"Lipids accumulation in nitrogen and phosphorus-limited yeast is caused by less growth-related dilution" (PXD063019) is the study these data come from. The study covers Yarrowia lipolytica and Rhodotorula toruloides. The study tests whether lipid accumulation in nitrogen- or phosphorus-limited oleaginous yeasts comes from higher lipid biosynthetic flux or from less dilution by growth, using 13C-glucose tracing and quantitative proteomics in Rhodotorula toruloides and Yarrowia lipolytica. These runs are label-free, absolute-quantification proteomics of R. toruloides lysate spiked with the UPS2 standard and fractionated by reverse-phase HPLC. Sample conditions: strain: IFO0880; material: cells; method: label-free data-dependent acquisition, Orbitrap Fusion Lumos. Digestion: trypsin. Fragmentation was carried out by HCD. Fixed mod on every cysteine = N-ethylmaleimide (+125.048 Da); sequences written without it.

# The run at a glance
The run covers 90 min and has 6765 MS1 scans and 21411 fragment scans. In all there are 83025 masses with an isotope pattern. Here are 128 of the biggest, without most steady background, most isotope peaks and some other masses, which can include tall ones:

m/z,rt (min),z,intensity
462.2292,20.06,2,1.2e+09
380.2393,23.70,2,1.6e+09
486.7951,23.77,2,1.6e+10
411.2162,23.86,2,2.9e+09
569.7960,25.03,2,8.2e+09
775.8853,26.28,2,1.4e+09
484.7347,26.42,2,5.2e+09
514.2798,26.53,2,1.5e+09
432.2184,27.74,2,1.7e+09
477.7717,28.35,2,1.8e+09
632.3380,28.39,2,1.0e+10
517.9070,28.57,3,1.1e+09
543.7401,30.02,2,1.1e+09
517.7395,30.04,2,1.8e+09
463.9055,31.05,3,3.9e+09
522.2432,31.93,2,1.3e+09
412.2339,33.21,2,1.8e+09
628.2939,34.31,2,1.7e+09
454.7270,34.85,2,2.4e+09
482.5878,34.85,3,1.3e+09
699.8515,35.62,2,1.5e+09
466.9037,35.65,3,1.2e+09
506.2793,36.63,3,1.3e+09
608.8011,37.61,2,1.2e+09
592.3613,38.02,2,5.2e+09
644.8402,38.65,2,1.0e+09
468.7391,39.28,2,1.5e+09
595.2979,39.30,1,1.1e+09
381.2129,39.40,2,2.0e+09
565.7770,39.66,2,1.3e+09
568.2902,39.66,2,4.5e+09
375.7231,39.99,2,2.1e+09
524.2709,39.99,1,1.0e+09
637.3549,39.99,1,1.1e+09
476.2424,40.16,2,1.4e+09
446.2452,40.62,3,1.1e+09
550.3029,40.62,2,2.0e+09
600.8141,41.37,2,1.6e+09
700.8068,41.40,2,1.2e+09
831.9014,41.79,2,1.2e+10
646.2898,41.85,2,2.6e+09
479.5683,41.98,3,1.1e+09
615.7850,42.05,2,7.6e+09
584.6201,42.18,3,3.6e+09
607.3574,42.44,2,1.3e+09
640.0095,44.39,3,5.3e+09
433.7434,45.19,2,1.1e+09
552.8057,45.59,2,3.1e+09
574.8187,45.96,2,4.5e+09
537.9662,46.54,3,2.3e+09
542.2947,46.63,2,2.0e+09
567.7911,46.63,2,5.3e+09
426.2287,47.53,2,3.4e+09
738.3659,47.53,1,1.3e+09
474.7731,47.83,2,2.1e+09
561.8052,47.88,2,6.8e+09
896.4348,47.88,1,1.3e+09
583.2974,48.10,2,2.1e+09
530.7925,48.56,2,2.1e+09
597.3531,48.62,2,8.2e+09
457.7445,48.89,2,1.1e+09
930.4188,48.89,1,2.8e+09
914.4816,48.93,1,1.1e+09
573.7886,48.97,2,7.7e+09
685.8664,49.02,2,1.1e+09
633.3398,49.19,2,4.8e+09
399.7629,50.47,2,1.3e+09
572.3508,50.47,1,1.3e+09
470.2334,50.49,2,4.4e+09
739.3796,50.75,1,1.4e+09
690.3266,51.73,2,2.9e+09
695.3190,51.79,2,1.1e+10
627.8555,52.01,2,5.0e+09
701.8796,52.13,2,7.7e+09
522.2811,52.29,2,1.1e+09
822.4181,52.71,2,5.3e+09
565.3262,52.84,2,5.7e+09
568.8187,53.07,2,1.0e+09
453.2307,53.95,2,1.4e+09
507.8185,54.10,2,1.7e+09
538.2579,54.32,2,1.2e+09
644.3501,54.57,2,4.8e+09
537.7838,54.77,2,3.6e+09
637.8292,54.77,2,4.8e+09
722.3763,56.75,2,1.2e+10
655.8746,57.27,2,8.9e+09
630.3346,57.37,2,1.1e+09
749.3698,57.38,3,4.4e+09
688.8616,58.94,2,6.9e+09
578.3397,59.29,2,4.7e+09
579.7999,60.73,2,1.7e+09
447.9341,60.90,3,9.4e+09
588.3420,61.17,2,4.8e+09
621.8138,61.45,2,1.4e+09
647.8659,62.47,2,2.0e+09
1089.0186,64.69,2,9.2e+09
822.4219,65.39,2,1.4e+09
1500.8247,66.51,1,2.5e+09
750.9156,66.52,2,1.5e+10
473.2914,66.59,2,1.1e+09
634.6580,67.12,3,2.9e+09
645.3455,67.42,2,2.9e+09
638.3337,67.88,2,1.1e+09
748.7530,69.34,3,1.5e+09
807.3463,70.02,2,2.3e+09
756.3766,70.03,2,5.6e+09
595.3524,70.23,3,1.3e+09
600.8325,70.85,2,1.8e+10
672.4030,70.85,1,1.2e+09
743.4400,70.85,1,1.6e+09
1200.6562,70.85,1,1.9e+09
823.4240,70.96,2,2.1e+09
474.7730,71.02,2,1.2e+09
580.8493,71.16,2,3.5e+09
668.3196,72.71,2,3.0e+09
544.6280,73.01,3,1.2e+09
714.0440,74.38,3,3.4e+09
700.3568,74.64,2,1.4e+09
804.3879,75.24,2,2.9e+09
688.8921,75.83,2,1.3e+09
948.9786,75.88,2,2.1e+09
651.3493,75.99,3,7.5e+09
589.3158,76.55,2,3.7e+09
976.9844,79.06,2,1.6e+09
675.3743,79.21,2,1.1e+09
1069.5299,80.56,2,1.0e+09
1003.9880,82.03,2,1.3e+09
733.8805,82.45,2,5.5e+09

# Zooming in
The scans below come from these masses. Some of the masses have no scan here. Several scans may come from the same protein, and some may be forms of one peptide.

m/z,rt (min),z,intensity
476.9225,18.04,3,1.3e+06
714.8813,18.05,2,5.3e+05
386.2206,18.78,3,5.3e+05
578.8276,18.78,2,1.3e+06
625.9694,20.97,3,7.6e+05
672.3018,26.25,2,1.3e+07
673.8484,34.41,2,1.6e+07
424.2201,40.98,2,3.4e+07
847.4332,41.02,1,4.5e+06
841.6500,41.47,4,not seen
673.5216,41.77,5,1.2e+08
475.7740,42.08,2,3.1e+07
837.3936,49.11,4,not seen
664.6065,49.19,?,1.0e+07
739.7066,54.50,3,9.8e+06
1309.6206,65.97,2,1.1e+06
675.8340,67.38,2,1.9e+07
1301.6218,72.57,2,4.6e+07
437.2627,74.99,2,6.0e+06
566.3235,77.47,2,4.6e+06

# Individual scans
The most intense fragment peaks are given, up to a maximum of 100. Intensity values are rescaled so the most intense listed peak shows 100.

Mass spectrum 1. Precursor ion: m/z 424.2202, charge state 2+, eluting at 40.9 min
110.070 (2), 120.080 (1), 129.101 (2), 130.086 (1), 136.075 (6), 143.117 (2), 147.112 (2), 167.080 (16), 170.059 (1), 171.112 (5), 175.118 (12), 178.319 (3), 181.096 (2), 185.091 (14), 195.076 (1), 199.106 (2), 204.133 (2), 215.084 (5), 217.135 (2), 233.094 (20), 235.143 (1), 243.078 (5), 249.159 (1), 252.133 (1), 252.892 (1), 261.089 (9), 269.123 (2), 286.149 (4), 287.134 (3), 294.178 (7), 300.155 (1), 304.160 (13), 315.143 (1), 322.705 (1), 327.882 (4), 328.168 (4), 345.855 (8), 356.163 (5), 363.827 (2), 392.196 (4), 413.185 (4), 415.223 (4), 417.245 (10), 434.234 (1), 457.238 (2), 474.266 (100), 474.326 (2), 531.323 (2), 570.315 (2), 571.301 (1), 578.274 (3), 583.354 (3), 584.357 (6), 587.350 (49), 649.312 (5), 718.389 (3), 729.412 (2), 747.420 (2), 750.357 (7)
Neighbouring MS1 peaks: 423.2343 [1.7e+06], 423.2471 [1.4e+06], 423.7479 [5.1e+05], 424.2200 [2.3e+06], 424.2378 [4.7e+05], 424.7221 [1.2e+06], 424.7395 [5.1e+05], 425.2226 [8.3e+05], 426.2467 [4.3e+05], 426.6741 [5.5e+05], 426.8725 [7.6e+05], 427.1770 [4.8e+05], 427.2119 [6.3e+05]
Peak identities: 175.118 -> y1 +R; 304.160 -> y2 +E; 417.245 -> y3 +L; 474.266 -> y4 +G; 587.350 -> y5 +I; 294.178 -> y5(2+); 718.389 -> y6 +M; 261.089 -> b2 +EM; 286.149 -> y2-H2O; 287.134 -> y2-NH3; 457.238 -> y4-NH3; 243.078 -> b2-H2O; 356.163 -> b3-H2O; 413.185 -> b4-H2O; 233.094 -> a2; 143.117 -> int IG-CO; 171.112 -> int IG; 300.155 -> int GLE
Proposed peptide: EMIGLER - 95%

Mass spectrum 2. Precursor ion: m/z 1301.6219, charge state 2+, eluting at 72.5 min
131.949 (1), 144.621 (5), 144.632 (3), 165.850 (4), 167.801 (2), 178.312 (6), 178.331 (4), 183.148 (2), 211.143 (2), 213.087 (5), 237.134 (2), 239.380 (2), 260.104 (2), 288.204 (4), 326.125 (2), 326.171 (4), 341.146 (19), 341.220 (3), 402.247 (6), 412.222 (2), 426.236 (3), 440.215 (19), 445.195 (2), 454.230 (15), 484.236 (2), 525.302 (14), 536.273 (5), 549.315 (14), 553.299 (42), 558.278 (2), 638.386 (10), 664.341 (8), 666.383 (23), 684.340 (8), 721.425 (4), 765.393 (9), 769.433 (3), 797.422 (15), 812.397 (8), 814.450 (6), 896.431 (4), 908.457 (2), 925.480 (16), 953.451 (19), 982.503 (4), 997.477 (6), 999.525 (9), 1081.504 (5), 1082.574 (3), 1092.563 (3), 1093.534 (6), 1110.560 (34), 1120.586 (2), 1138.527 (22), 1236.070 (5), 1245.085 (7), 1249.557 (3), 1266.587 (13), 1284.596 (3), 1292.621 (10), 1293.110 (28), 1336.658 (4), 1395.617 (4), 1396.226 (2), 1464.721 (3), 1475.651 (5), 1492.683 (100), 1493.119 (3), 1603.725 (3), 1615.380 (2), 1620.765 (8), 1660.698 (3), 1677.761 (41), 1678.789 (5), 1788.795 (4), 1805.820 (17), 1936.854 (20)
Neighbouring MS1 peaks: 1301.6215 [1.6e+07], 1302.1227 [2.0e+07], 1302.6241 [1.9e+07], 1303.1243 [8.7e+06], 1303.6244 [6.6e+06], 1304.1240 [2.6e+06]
Peak identities: 288.204 -> y2 +RL; 402.247 -> y3 +N; 549.315 -> y4 +F; 664.341 -> y5 +D; 765.393 -> y6 +T; 896.431 -> y7 +M; 953.451 -> y8 +G; 1081.504 -> y9 +Q; 1138.527 -> y10 +G; 1266.587 -> y11 +Q; 1395.617 -> y12 +E; 1492.683 -> y13 +P; 1620.765 -> y14 +Q; 1677.761 -> y15 +G; 1805.820 -> y16 +Q; 1936.854 -> y17 +M; 1245.085 -> y22(2+); 211.143 -> b2 +LP; 326.171 -> b3 +D; 454.230 -> b4 +Q; 553.299 -> b5 +V; 666.383 -> b6 +I; 797.422 -> b7 +M; 925.480 -> b8 +Q; 982.503 -> b9 +G; 1110.560 -> b10 +Q; 1336.658 -> b12 +PE; 1464.721 -> b13 +Q; 1236.070 -> b22(2+); 1249.557 -> y11-NH3; 1475.651 -> y13-NH3; 1603.725 -> y14-NH3; 1788.795 -> y16-NH3; 536.273 -> b5-NH3; 908.457 -> b8-NH3; 1092.563 -> b10-H2O; 1093.534 -> b10-NH3; 183.148 -> a2; 426.236 -> a4; 525.302 -> a5; 638.386 -> a6; 769.433 -> a7; 1082.574 -> a10; 1292.621 -> precursor-H2O(2+); 1293.110 -> precursor-NH3(2+); 213.087 -> int PD; 260.104 -> int MQ; 341.146 -> int PDQ; 341.220 -> int QVI; 440.215 -> int PDQV; 684.340 -> int PDQVIM
Proposed peptide: LPDQVIMQGQPEQGQGMTDFNRL - 99%

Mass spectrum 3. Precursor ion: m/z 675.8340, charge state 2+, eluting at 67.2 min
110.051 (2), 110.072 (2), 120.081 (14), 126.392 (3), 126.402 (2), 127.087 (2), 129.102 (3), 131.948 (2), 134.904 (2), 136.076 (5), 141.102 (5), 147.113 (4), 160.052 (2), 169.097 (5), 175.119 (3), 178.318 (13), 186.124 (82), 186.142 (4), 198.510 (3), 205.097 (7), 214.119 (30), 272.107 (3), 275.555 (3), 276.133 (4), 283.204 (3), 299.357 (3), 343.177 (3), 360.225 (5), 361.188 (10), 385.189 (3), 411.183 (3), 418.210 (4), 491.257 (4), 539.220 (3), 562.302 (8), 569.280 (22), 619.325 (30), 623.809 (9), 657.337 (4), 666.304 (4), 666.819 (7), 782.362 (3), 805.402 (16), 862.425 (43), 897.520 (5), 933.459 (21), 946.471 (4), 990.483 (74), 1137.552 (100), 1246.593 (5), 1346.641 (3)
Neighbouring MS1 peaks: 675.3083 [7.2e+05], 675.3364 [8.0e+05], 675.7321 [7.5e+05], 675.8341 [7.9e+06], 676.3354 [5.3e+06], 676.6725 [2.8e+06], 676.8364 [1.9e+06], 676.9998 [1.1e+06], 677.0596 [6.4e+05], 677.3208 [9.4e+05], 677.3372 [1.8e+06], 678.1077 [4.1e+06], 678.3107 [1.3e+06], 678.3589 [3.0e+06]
Peak identities: 147.113 -> y1 +K; 360.225 -> y4 +GGV; 562.302 -> y6 +AM; 619.325 -> y7 +G; 805.402 -> y8 +W; 862.425 -> y9 +G; 933.459 -> y10 +A; 990.483 -> y11 +G; 1137.552 -> y12 +F; 569.280 -> y12(2+); 214.119 -> b2 +NV; 361.188 -> b3 +F; 418.210 -> b4 +G; 129.102 -> y1-H2O; 343.177 -> b3-H2O; 186.124 -> a2; 205.097 -> int FG; 276.133 -> int FGA; 120.081 -> immonium F
Proposed peptide: NVFGAGWGAMGGVK - 99%

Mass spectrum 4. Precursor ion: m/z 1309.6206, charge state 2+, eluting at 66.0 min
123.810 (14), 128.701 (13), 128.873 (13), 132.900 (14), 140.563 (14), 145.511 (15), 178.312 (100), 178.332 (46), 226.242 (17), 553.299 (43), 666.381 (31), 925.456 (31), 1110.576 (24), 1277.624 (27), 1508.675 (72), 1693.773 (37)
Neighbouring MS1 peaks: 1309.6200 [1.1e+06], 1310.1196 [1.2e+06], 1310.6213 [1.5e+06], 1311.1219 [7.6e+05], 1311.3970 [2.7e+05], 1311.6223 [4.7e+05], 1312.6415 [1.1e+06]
Compared with scan 2, this peptide measures about 16.00 Da heavier. The peaks in common include that scan's b5, b6 and b10. Moved by the same mass: that scan's y13 to 1508.675, y15 to 1693.773.
Peak identities: 1508.675 -> y13; 1693.773 -> y15 +GQ; 553.299 -> b5; 666.381 -> b6 +I; 1110.576 -> b10; 1277.624 -> precursor-CH4SO(2+)
Proposed peptide: LPDQVIMQGQPEQGQGM[+15.9949]TDFNRL - 60%

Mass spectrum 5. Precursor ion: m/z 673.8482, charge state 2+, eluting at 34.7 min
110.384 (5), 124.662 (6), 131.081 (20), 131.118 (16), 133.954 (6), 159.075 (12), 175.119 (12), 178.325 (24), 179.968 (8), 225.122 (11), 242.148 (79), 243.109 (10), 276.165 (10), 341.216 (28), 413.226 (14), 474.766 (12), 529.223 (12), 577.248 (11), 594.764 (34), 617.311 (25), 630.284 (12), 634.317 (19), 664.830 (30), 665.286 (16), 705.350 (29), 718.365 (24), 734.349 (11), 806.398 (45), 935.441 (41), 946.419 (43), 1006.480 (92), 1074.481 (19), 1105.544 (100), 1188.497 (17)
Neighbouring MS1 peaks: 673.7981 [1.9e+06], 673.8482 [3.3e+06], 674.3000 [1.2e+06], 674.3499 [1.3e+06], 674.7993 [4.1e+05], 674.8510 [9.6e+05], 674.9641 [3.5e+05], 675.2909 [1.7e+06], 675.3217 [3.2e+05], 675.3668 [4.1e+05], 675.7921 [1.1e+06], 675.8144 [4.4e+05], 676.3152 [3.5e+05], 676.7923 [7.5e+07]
Peak identities: 175.119 -> y1 +R; 634.317 -> y6; 705.350 -> y7 +A; 806.398 -> y8 +T; 935.441 -> y9 +E; 1006.480 -> y10 +A; 1105.544 -> y11 +V; 617.311 -> y12(2+) +Q; 242.148 -> b2 +LQ; 341.216 -> b3 +V; 225.122 -> b2-NH3; 131.081 -> int AS-CO; 159.075 -> int AS
Proposed peptide: LQVAETAATEASR - 99%

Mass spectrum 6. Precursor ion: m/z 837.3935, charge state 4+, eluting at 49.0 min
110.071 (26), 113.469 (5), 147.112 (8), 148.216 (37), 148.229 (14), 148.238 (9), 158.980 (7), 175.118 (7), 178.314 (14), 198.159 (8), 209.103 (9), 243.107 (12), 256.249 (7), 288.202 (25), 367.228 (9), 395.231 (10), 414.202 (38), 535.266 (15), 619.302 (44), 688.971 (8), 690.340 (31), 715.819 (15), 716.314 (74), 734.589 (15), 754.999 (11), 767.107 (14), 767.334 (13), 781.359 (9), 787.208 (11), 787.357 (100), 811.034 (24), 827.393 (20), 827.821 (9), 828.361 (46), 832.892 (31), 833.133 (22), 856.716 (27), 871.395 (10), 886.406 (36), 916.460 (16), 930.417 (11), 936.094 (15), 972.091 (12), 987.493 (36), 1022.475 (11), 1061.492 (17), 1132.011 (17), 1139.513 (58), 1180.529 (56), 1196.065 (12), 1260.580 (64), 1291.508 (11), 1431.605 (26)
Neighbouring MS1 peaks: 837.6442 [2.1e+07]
Peak identities: 147.112 -> y1 +K; 619.302 -> y7; 690.340 -> y8 +A; 827.393 -> y9 +H; 414.202 -> y9(2+); 535.266 -> y11(2+) +LE; 688.971 -> y19(3+); 1132.011 -> y21(2+) +PT; 754.999 -> y21(3+); 1180.529 -> y22(2+) +P; 787.357 -> y22(3+); 811.034 -> y23(3+) +A; 856.716 -> y24(3+) +H; 1022.475 -> y28(3+); 767.107 -> y28(4+); 395.231 -> b4; 916.460 -> b8; 987.493 -> b9 +A; 1139.513 -> b20(2+); 1196.065 -> b21(2+) +L; 1260.580 -> b22(2+) +E; 886.406 -> b23(3+) +H; 832.892 -> precursor-H2O(4+); 833.133 -> precursor-NH3(4+); 209.103 -> int HA; 110.071 -> immonium H
Proposed peptide: [-17.0265]-QAVLQQQHAPPTSYRDEETDLEHAGEAGGTK - 90%

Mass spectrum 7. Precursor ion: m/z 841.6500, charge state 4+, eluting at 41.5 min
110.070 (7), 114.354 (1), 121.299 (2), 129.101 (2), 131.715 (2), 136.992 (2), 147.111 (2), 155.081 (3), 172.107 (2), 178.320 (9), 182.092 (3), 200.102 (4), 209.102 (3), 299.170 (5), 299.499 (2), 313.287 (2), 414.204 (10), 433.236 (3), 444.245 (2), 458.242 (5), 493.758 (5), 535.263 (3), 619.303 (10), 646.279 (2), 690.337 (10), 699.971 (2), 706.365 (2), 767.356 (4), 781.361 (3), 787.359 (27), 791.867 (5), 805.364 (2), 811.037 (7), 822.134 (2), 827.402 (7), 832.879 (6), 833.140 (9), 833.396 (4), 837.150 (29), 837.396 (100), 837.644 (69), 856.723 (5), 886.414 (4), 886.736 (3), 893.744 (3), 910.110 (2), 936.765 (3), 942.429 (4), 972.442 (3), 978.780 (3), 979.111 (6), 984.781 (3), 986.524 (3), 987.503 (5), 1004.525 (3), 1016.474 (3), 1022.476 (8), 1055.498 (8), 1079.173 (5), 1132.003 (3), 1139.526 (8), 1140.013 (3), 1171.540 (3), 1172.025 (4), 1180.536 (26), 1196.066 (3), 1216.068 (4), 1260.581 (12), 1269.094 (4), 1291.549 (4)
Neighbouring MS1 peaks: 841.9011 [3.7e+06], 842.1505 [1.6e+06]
Against scan 6, the neutral mass is about 17.03 Da heavier. Recurring here: that scan's y9(2+), y11(2+), y21(2+), y22(2+), y22(3+), y23(3+), y24(3+) and y28(3+). Shifted by that mass, divided by the ion's charge: scan 6's b9 to 1004.525, b22(2+) to 1269.094.
Peak identities: 147.111 -> y1 +K; 433.236 -> y5; 619.303 -> y7 +GE; 690.337 -> y8 +A; 827.402 -> y9 +H; 414.204 -> y9(2+); 535.263 -> y11(2+) +LE; 1132.003 -> y21(2+); 1180.536 -> y22(2+) +P; 787.359 -> y22(3+); 1216.068 -> y23(2+) +A; 811.037 -> y23(3+); 856.723 -> y24(3+) +H; 984.781 -> y27(3+) +QQQ; 1022.476 -> y28(3+) +L; 1055.498 -> y29(3+) +V; 1079.173 -> y30(3+) +A; 200.102 -> b2 +QA; 299.170 -> b3 +V; 1004.525 -> b9; 1269.094 -> b22(2+); 129.101 -> y1-H2O; 1171.540 -> y22-H2O(2+); 1172.025 -> y22-NH3(2+); 182.092 -> b2-H2O; 458.242 -> b8-H2O(2+); 986.524 -> b9-H2O; 987.503 -> b9-NH3; 493.758 -> b9-H2O(2+); 1139.526 -> b20-NH3(2+); 1196.066 -> b21-NH3(2+); 1260.581 -> b22-NH3(2+); 172.107 -> a2; 837.150 -> precursor-H2O(4+); 837.396 -> precursor-NH3(4+); 209.102 -> int HA; 110.070 -> immonium H; 837.644 -> precursor-NH3(4+) M+1
Proposed peptide: QAVLQQQHAPPTSYRDEETDLEHAGEAGGTK - 90%

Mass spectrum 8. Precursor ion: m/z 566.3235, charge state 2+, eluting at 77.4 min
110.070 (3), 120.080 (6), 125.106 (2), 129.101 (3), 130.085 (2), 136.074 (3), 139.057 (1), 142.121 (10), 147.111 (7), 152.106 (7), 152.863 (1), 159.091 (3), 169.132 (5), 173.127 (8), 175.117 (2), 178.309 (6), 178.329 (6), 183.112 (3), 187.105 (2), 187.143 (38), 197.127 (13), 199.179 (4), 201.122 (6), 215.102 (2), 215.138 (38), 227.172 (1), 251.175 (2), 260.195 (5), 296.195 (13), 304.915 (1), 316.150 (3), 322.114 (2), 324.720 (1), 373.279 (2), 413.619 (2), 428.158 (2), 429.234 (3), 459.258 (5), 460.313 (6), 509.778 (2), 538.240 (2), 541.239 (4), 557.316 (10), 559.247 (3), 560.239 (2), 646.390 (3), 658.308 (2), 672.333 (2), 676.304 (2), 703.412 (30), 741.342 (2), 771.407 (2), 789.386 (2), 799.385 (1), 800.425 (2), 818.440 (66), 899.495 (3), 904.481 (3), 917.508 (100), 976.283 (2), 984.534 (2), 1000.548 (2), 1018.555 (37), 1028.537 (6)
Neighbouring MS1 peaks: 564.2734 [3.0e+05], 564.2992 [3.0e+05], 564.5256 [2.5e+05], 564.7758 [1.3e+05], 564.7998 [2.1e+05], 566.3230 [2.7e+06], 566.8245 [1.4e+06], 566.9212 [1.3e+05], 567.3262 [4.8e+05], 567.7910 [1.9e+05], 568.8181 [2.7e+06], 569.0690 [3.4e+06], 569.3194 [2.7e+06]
Peak identities: 147.111 -> y1 +K; 260.195 -> y2 +L; 373.279 -> y3 +L; 460.313 -> y4 +S; 646.390 -> y5 +W; 703.412 -> y6 +G; 818.440 -> y7 +D; 917.508 -> y8 +V; 459.258 -> y8(2+); 1018.555 -> y9 +T; 509.778 -> y9(2+); 215.138 -> b2 +LT; 429.234 -> b4 +VD; 672.333 -> b6 +GW; 129.101 -> y1-H2O; 130.085 -> y1-NH3; 800.425 -> y7-H2O; 899.495 -> y8-H2O; 1000.548 -> y9-H2O; 197.127 -> b2-H2O; 296.195 -> b3-H2O; 187.143 -> a2; 557.316 -> precursor-H2O(2+); 173.127 -> int TV-CO; 183.112 -> int TV-H2O; 187.105 -> int VD-CO; 199.179 -> int LL-CO; 201.122 -> int TV; 215.102 -> int VD; 227.172 -> int LL; 316.150 -> int TVD; 159.091 -> immonium W
Proposed peptide: LTVDGWSLLK - 99%

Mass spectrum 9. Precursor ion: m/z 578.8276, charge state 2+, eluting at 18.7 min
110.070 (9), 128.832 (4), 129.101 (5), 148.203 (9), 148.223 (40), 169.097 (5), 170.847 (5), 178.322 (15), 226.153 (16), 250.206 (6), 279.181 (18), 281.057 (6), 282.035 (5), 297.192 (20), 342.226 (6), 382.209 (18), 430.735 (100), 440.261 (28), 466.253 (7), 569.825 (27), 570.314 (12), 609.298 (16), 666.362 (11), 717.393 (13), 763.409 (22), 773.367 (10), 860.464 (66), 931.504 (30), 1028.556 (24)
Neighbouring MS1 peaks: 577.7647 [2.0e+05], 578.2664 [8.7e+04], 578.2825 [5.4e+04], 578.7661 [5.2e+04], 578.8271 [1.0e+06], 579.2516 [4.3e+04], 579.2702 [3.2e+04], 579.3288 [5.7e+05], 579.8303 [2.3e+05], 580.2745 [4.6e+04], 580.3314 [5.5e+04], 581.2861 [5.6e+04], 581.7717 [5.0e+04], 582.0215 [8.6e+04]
Peak identities: 440.261 -> y4; 666.362 -> y6 +PE; 763.409 -> y7 +P; 382.209 -> y7(2+); 860.464 -> y8 +P; 430.735 -> y8(2+); 931.504 -> y9 +A; 466.253 -> y9(2+); 1028.556 -> y10 +P; 226.153 -> b2 +KP; 297.192 -> b3 +A; 717.393 -> b7; 279.181 -> b3-H2O; 569.825 -> precursor-H2O(2+); 570.314 -> precursor-NH3(2+); 169.097 -> int PA
Proposed peptide: KPAPPPEPAPR - 99%

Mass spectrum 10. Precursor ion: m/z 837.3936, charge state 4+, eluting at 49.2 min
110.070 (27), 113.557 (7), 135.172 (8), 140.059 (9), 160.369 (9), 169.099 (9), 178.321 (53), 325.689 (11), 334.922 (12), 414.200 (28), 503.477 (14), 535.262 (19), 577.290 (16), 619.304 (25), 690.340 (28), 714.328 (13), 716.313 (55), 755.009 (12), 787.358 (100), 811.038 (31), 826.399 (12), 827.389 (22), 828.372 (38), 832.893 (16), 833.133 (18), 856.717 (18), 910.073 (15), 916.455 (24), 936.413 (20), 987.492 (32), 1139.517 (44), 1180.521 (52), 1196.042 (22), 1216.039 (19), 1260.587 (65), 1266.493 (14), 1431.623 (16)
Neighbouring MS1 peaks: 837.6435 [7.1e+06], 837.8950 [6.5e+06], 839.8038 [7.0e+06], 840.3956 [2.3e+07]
The same precursor as scan 6 and at about the same time. The peaks in common include scan 6's y9, y9(2+), y11(2+), y21(3+), y22(2+), y22(3+), y23(3+) and y24(3+).
Peak identities: 619.304 -> y7; 690.340 -> y8 +A; 827.389 -> y9 +H; 414.200 -> y9(2+); 535.262 -> y11(2+) +LE; 755.009 -> y21(3+); 1180.521 -> y22(2+) +P; 787.358 -> y22(3+); 1216.039 -> y23(2+) +A; 811.038 -> y23(3+); 856.717 -> y24(3+) +H; 916.455 -> b8; 987.492 -> b9 +A; 1139.517 -> b20(2+); 1196.042 -> b21(2+) +L; 1260.587 -> b22(2+) +E; 910.073 -> b24(3+) +HA; 832.893 -> precursor-H2O(4+); 833.133 -> precursor-NH3(4+); 110.070 -> immonium H
Proposed peptide: [-17.0265]-QAVLQQQHAPPTSYRDEETDLEHAGEAGGTK - 90%

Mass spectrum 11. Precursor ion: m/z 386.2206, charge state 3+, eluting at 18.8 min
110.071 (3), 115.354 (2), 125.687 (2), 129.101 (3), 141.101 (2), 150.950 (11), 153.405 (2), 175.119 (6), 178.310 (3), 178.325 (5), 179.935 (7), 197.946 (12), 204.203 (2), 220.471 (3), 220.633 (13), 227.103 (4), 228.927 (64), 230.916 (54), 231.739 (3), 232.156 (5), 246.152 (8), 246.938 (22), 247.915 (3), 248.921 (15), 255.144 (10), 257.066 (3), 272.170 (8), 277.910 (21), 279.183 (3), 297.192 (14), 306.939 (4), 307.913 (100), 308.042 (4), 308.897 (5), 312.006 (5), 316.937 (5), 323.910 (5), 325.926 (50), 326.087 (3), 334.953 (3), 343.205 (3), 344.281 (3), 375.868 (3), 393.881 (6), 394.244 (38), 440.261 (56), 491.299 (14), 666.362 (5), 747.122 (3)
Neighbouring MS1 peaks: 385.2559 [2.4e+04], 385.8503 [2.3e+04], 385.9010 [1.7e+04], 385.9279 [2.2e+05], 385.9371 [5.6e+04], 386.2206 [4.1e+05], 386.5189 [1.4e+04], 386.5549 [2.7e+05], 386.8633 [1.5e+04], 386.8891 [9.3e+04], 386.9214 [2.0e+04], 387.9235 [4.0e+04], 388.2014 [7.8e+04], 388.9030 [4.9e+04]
The same neutral mass as scan 9, at another charge and at about the same time. The peaks in common include that scan's b3, y4 and y6.
Peak identities: 175.119 -> y1 +R; 272.170 -> y2 +P; 343.205 -> y3 +A; 440.261 -> y4 +P; 220.633 -> y4(2+); 666.362 -> y6 +PE; 297.192 -> b3 +KPA; 394.244 -> b4 +P; 491.299 -> b5 +P; 246.152 -> b5(2+); 255.144 -> y2-NH3; 279.183 -> b3-H2O
Proposed peptide: KPAPPPEPAPR - 99%

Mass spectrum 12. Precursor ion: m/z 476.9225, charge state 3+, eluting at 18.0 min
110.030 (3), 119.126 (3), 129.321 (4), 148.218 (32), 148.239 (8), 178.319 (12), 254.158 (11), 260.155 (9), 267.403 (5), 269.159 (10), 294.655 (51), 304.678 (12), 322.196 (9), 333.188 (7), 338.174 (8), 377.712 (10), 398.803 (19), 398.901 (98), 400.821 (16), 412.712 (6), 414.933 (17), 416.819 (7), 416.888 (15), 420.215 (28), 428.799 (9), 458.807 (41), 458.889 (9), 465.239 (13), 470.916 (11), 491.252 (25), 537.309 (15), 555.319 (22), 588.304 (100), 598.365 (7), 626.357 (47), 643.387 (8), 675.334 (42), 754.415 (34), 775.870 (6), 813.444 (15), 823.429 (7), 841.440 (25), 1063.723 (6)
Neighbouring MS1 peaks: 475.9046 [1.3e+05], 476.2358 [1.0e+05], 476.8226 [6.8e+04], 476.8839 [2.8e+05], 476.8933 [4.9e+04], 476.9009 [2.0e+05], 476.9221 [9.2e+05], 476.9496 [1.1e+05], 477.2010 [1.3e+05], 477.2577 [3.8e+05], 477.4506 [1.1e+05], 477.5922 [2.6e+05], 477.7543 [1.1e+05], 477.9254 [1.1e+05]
Peak identities: 333.188 -> y3 +SAR; 420.215 -> y4 +S; 491.252 -> y5 +A; 588.304 -> y6 +P; 294.655 -> y6(2+); 675.334 -> y7 +S; 338.174 -> y7(2+); 254.158 -> b2 +RP; 555.319 -> b5 +LST; 626.357 -> b6 +A; 754.415 -> b7 +Q; 377.712 -> b7(2+); 841.440 -> b8 +S; 537.309 -> b5-H2O; 269.159 -> b5-H2O(2+); 304.678 -> b6-H2O(2+); 823.429 -> b8-H2O; 412.712 -> b8-NH3(2+); 598.365 -> a6; 813.444 -> a8; 470.916 -> precursor-H2O(3+)
Proposed peptide: RPLSTAQSPASSAR - 99%

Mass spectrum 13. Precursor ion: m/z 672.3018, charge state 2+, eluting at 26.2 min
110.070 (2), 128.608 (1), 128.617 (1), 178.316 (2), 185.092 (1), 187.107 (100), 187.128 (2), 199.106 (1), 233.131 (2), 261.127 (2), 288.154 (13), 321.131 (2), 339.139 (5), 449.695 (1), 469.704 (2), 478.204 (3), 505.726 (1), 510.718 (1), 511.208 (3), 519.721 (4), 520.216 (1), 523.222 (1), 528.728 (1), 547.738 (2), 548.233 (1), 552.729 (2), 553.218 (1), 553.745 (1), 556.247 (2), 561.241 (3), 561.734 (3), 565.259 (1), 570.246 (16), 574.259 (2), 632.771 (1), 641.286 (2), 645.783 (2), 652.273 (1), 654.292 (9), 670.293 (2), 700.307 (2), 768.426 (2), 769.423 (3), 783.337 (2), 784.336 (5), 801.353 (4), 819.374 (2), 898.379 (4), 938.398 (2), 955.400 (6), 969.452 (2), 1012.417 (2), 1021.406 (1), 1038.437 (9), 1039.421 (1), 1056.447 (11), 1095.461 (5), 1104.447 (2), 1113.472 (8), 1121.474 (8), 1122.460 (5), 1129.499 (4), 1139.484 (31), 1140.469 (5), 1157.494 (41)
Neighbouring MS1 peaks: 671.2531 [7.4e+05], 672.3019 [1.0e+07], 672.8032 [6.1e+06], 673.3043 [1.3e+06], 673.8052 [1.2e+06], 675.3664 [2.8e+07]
Peak identities: 187.107 -> y2 +PA; 288.154 -> y3 +T; 339.139 -> b3 +NSH; 523.222 -> b5 +PS; 670.293 -> b6 +F; 784.336 -> b7 +N; 898.379 -> b8 +N; 449.695 -> b8(2+); 955.400 -> b9 +G; 478.204 -> b9(2+); 1056.447 -> b10 +T; 528.728 -> b10(2+); 1157.494 -> b11 +T; 321.131 -> b3-H2O; 1038.437 -> b10-H2O; 1039.421 -> b10-NH3; 519.721 -> b10-H2O(2+); 520.216 -> b10-NH3(2+); 1139.484 -> b11-H2O; 1140.469 -> b11-NH3; 570.246 -> b11-H2O(2+); 1129.499 -> a11; 185.092 -> int PS; 199.106 -> int TP; 110.070 -> immonium H
Proposed peptide: NSHPSFNNGTTPA - 99%

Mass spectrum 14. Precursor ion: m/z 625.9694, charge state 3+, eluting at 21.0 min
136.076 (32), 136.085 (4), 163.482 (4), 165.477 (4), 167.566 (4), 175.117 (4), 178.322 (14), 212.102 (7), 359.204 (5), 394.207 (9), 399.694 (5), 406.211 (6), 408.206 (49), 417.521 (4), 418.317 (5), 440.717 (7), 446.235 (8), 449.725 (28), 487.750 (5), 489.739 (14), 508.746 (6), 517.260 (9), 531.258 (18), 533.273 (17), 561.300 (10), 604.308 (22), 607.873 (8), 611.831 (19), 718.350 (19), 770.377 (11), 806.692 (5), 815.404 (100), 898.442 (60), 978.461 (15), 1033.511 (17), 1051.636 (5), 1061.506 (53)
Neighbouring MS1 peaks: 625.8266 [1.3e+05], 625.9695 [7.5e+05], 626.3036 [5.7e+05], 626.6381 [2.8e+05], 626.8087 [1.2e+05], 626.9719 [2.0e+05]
Peak identities: 175.117 -> y1 +R; 359.204 -> y3 +PS; 446.235 -> y4 +S; 533.273 -> y5 +S; 604.308 -> y6 +A; 718.350 -> y7 +N; 815.404 -> y8 +P; 408.206 -> y8(2+); 978.461 -> y9 +Y; 489.739 -> y9(2+); 770.377 -> b8; 898.442 -> b9 +Q; 449.725 -> b9(2+); 1061.506 -> b10 +Y; 531.258 -> b10(2+); 399.694 -> y8-NH3(2+); 440.717 -> b9-H2O(2+); 1033.511 -> a10; 212.102 -> int PN; 136.076 -> immonium Y
Proposed peptide: SPSRPSSAQYPNASSPSR - 99%

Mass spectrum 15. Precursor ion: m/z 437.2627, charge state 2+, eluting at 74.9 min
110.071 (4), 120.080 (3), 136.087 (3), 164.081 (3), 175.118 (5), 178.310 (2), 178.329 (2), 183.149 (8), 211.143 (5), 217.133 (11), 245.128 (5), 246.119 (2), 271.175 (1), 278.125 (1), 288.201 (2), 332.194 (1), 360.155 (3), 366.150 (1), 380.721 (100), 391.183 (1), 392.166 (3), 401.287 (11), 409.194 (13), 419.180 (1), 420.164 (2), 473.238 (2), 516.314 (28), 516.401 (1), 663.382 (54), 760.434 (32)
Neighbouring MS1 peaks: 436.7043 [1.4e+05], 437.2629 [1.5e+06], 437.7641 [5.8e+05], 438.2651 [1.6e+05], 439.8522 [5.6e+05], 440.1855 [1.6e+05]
Peak identities: 175.118 -> y1 +R; 288.201 -> y2 +L; 401.287 -> y3 +I; 516.314 -> y4 +D; 663.382 -> y5 +F; 332.194 -> y5(2+); 760.434 -> y6 +P; 380.721 -> y6(2+); 211.143 -> b2 +LP; 473.238 -> b4 +FD; 271.175 -> y2-NH3; 183.149 -> a2; 217.133 -> int PF-CO; 245.128 -> int PF; 360.155 -> int PFD; 120.080 -> immonium F
Proposed peptide: LPFDILR - 99%

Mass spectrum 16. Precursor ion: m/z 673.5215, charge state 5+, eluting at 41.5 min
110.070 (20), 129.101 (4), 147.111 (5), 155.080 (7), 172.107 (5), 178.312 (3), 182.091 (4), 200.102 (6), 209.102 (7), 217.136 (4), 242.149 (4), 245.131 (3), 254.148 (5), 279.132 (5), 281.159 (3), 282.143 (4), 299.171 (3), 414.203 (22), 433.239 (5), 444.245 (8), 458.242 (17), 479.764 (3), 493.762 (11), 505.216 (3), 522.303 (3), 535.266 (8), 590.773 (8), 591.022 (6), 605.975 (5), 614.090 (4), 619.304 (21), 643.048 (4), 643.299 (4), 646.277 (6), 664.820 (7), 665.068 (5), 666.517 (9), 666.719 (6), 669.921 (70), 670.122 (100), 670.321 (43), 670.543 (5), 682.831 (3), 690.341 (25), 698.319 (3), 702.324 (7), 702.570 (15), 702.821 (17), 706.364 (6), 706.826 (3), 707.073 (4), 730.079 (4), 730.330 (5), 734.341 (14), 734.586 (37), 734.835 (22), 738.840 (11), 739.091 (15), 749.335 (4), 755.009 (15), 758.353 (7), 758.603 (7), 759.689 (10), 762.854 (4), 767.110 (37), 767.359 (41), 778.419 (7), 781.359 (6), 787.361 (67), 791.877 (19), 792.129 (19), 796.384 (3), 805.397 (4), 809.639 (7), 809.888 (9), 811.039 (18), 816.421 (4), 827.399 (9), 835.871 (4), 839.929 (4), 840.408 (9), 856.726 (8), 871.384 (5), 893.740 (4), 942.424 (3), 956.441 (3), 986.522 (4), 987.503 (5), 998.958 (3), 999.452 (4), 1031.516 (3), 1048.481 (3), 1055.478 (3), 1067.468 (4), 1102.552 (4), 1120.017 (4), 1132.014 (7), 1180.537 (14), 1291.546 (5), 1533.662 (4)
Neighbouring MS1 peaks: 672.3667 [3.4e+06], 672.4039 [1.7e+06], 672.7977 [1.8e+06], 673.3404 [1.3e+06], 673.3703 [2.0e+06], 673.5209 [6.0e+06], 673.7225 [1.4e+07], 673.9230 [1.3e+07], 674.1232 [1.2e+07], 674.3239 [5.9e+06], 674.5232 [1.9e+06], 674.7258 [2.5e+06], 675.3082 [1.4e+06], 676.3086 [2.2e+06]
The same neutral mass as scan 7, in a different charge state and at about the same time. Shared peaks include scan 7's y9, y9(2+), y11(2+), y21(2+), y22(2+), y22(3+), y23(3+) and y24(3+).
Peak identities: 147.111 -> y1 +K; 433.239 -> y5; 619.304 -> y7 +GE; 690.341 -> y8 +A; 827.399 -> y9 +H; 414.203 -> y9(2+); 956.441 -> y10 +E; 535.266 -> y11(2+) +L; 643.299 -> y13(2+) +TD; 1132.014 -> y21(2+); 755.009 -> y21(3+); 1180.537 -> y22(2+) +P; 787.361 -> y22(3+); 811.039 -> y23(3+) +A; 856.726 -> y24(3+) +H; 200.102 -> b2 +QA; 299.171 -> b3 +V; 129.101 -> y1-H2O; 182.091 -> b2-H2O; 281.159 -> b3-H2O; 282.143 -> b3-NH3; 522.303 -> b5-H2O; 778.419 -> b7-H2O; 458.242 -> b8-H2O(2+); 986.522 -> b9-H2O; 987.503 -> b9-NH3; 493.762 -> b9-H2O(2+); 172.107 -> a2; 669.921 -> precursor-H2O(5+); 670.122 -> precursor-NH3(5+); 209.102 -> int HA; 242.149 -> int LQ; 110.070 -> immonium H; 670.321 -> precursor-NH3(5+) M+1
Proposed peptide: QAVLQQQHAPPTSYRDEETDLEHAGEAGGTK - 90%

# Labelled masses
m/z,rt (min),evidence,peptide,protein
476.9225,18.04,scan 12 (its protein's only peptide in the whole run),RPLSTAQSPASSAR,BY PROTMAP: gi|472584684|gb|EMS22270.1| centromeric protein E (Cenp-e protein) [Rhodosporidium toruloides NP11] gi|647399209|emb|CDR43760.1| RHTO0S08e05336g1_1 [Rhodosporidium toruloides] (A0A0K3CBD6) (rests on one peptide)
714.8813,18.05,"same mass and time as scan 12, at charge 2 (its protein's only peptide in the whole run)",RPLSTAQSPASSAR,BY PROTMAP: gi|472584684|gb|EMS22270.1| centromeric protein E (Cenp-e protein) [Rhodosporidium toruloides NP11] gi|647399209|emb|CDR43760.1| RHTO0S08e05336g1_1 [Rhodosporidium toruloides] (A0A0K3CBD6) (rests on one peptide)
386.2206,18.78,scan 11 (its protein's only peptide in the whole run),KPAPPPEPAPR,BY PROTMAP: gi|647394255|emb|CDR35483.1| RHTO0S01e00254g1_1 [Rhodosporidium toruloides] (A0A0K3CLQ3) (rests on one peptide)
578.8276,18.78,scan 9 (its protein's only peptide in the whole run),KPAPPPEPAPR,BY PROTMAP: gi|647394255|emb|CDR35483.1| RHTO0S01e00254g1_1 [Rhodosporidium toruloides] (A0A0K3CLQ3) (rests on one peptide)
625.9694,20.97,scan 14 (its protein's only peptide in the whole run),SPSRPSSAQYPNASSPSR,Proteophosphoglycan ppg4 (A0A0K3CNX5) (rests on one peptide)
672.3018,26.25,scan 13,NSHPSFNNGTTPA,FGENESH: predicted gene_16.167 protein (A0A0K3CS11)
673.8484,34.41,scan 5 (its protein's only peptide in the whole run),LQVAETAATEASR,histidine kinase (A0A0K3CRZ3) (rests on one peptide)
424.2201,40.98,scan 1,EMIGLER,FGENESH: predicted gene_16.167 protein (A0A0K3CS11)
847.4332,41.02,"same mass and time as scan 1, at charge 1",EMIGLER,FGENESH: predicted gene_16.167 protein (A0A0K3CS11)
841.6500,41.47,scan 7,QAVLQQQHAPPTSYRDEETDLEHAGEAGGTK,FGENESH: predicted gene_16.167 protein (A0A0K3CS11)
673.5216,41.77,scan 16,QAVLQQQHAPPTSYRDEETDLEHAGEAGGTK,FGENESH: predicted gene_16.167 protein (A0A0K3CS11)
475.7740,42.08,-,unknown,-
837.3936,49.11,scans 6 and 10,[-17.0265]-QAVLQQQHAPPTSYRDEETDLEHAGEAGGTK,FGENESH: predicted gene_16.167 protein (A0A0K3CS11)
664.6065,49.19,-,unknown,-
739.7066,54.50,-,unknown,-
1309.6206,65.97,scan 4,LPDQVIMQGQPEQGQGM[+15.9949]TDFNRL (uncertain),"Ubiquinol-cytochrome c chaperone domain-containing protein (A0A2T0AFE4), if the peptide is right"
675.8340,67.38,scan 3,NVFGAGWGAMGGVK,Ubiquinol-cytochrome c chaperone domain-containing protein (A0A2T0AFE4)
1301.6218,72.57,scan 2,LPDQVIMQGQPEQGQGMTDFNRL,Ubiquinol-cytochrome c chaperone domain-containing protein (A0A2T0AFE4)
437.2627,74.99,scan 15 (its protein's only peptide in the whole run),LPFDILR,BY PROTMAP: gi|647397902|emb|CDR41309.1| RHTO0S06e00562g1_1 [Rhodosporidium toruloides] (A0A0K3C926) (rests on one peptide)
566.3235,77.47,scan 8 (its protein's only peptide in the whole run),LTVDGWSLLK,Uncharacterized protein (A0A0K3CNC1) (rests on one peptide)

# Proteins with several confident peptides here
- Scans 1, 6, 7, 10, 13 and 16: 3 peptides of FGENESH: predicted gene_16.167 protein (FGENESH: predicted gene_16.167, A0A0K3CS11). These scans cover residues 929-959, 1162-1174 and 1330-1336 of its 2360 residues.
- Scans 2 and 3: 2 peptides of Ubiquinol-cytochrome c chaperone domain-containing protein (AAT19DRAFT_12140, A0A2T0AFE4). These scans cover residues 231-244 and 351-373 of its 373 residues. Scan 4 may belong here too.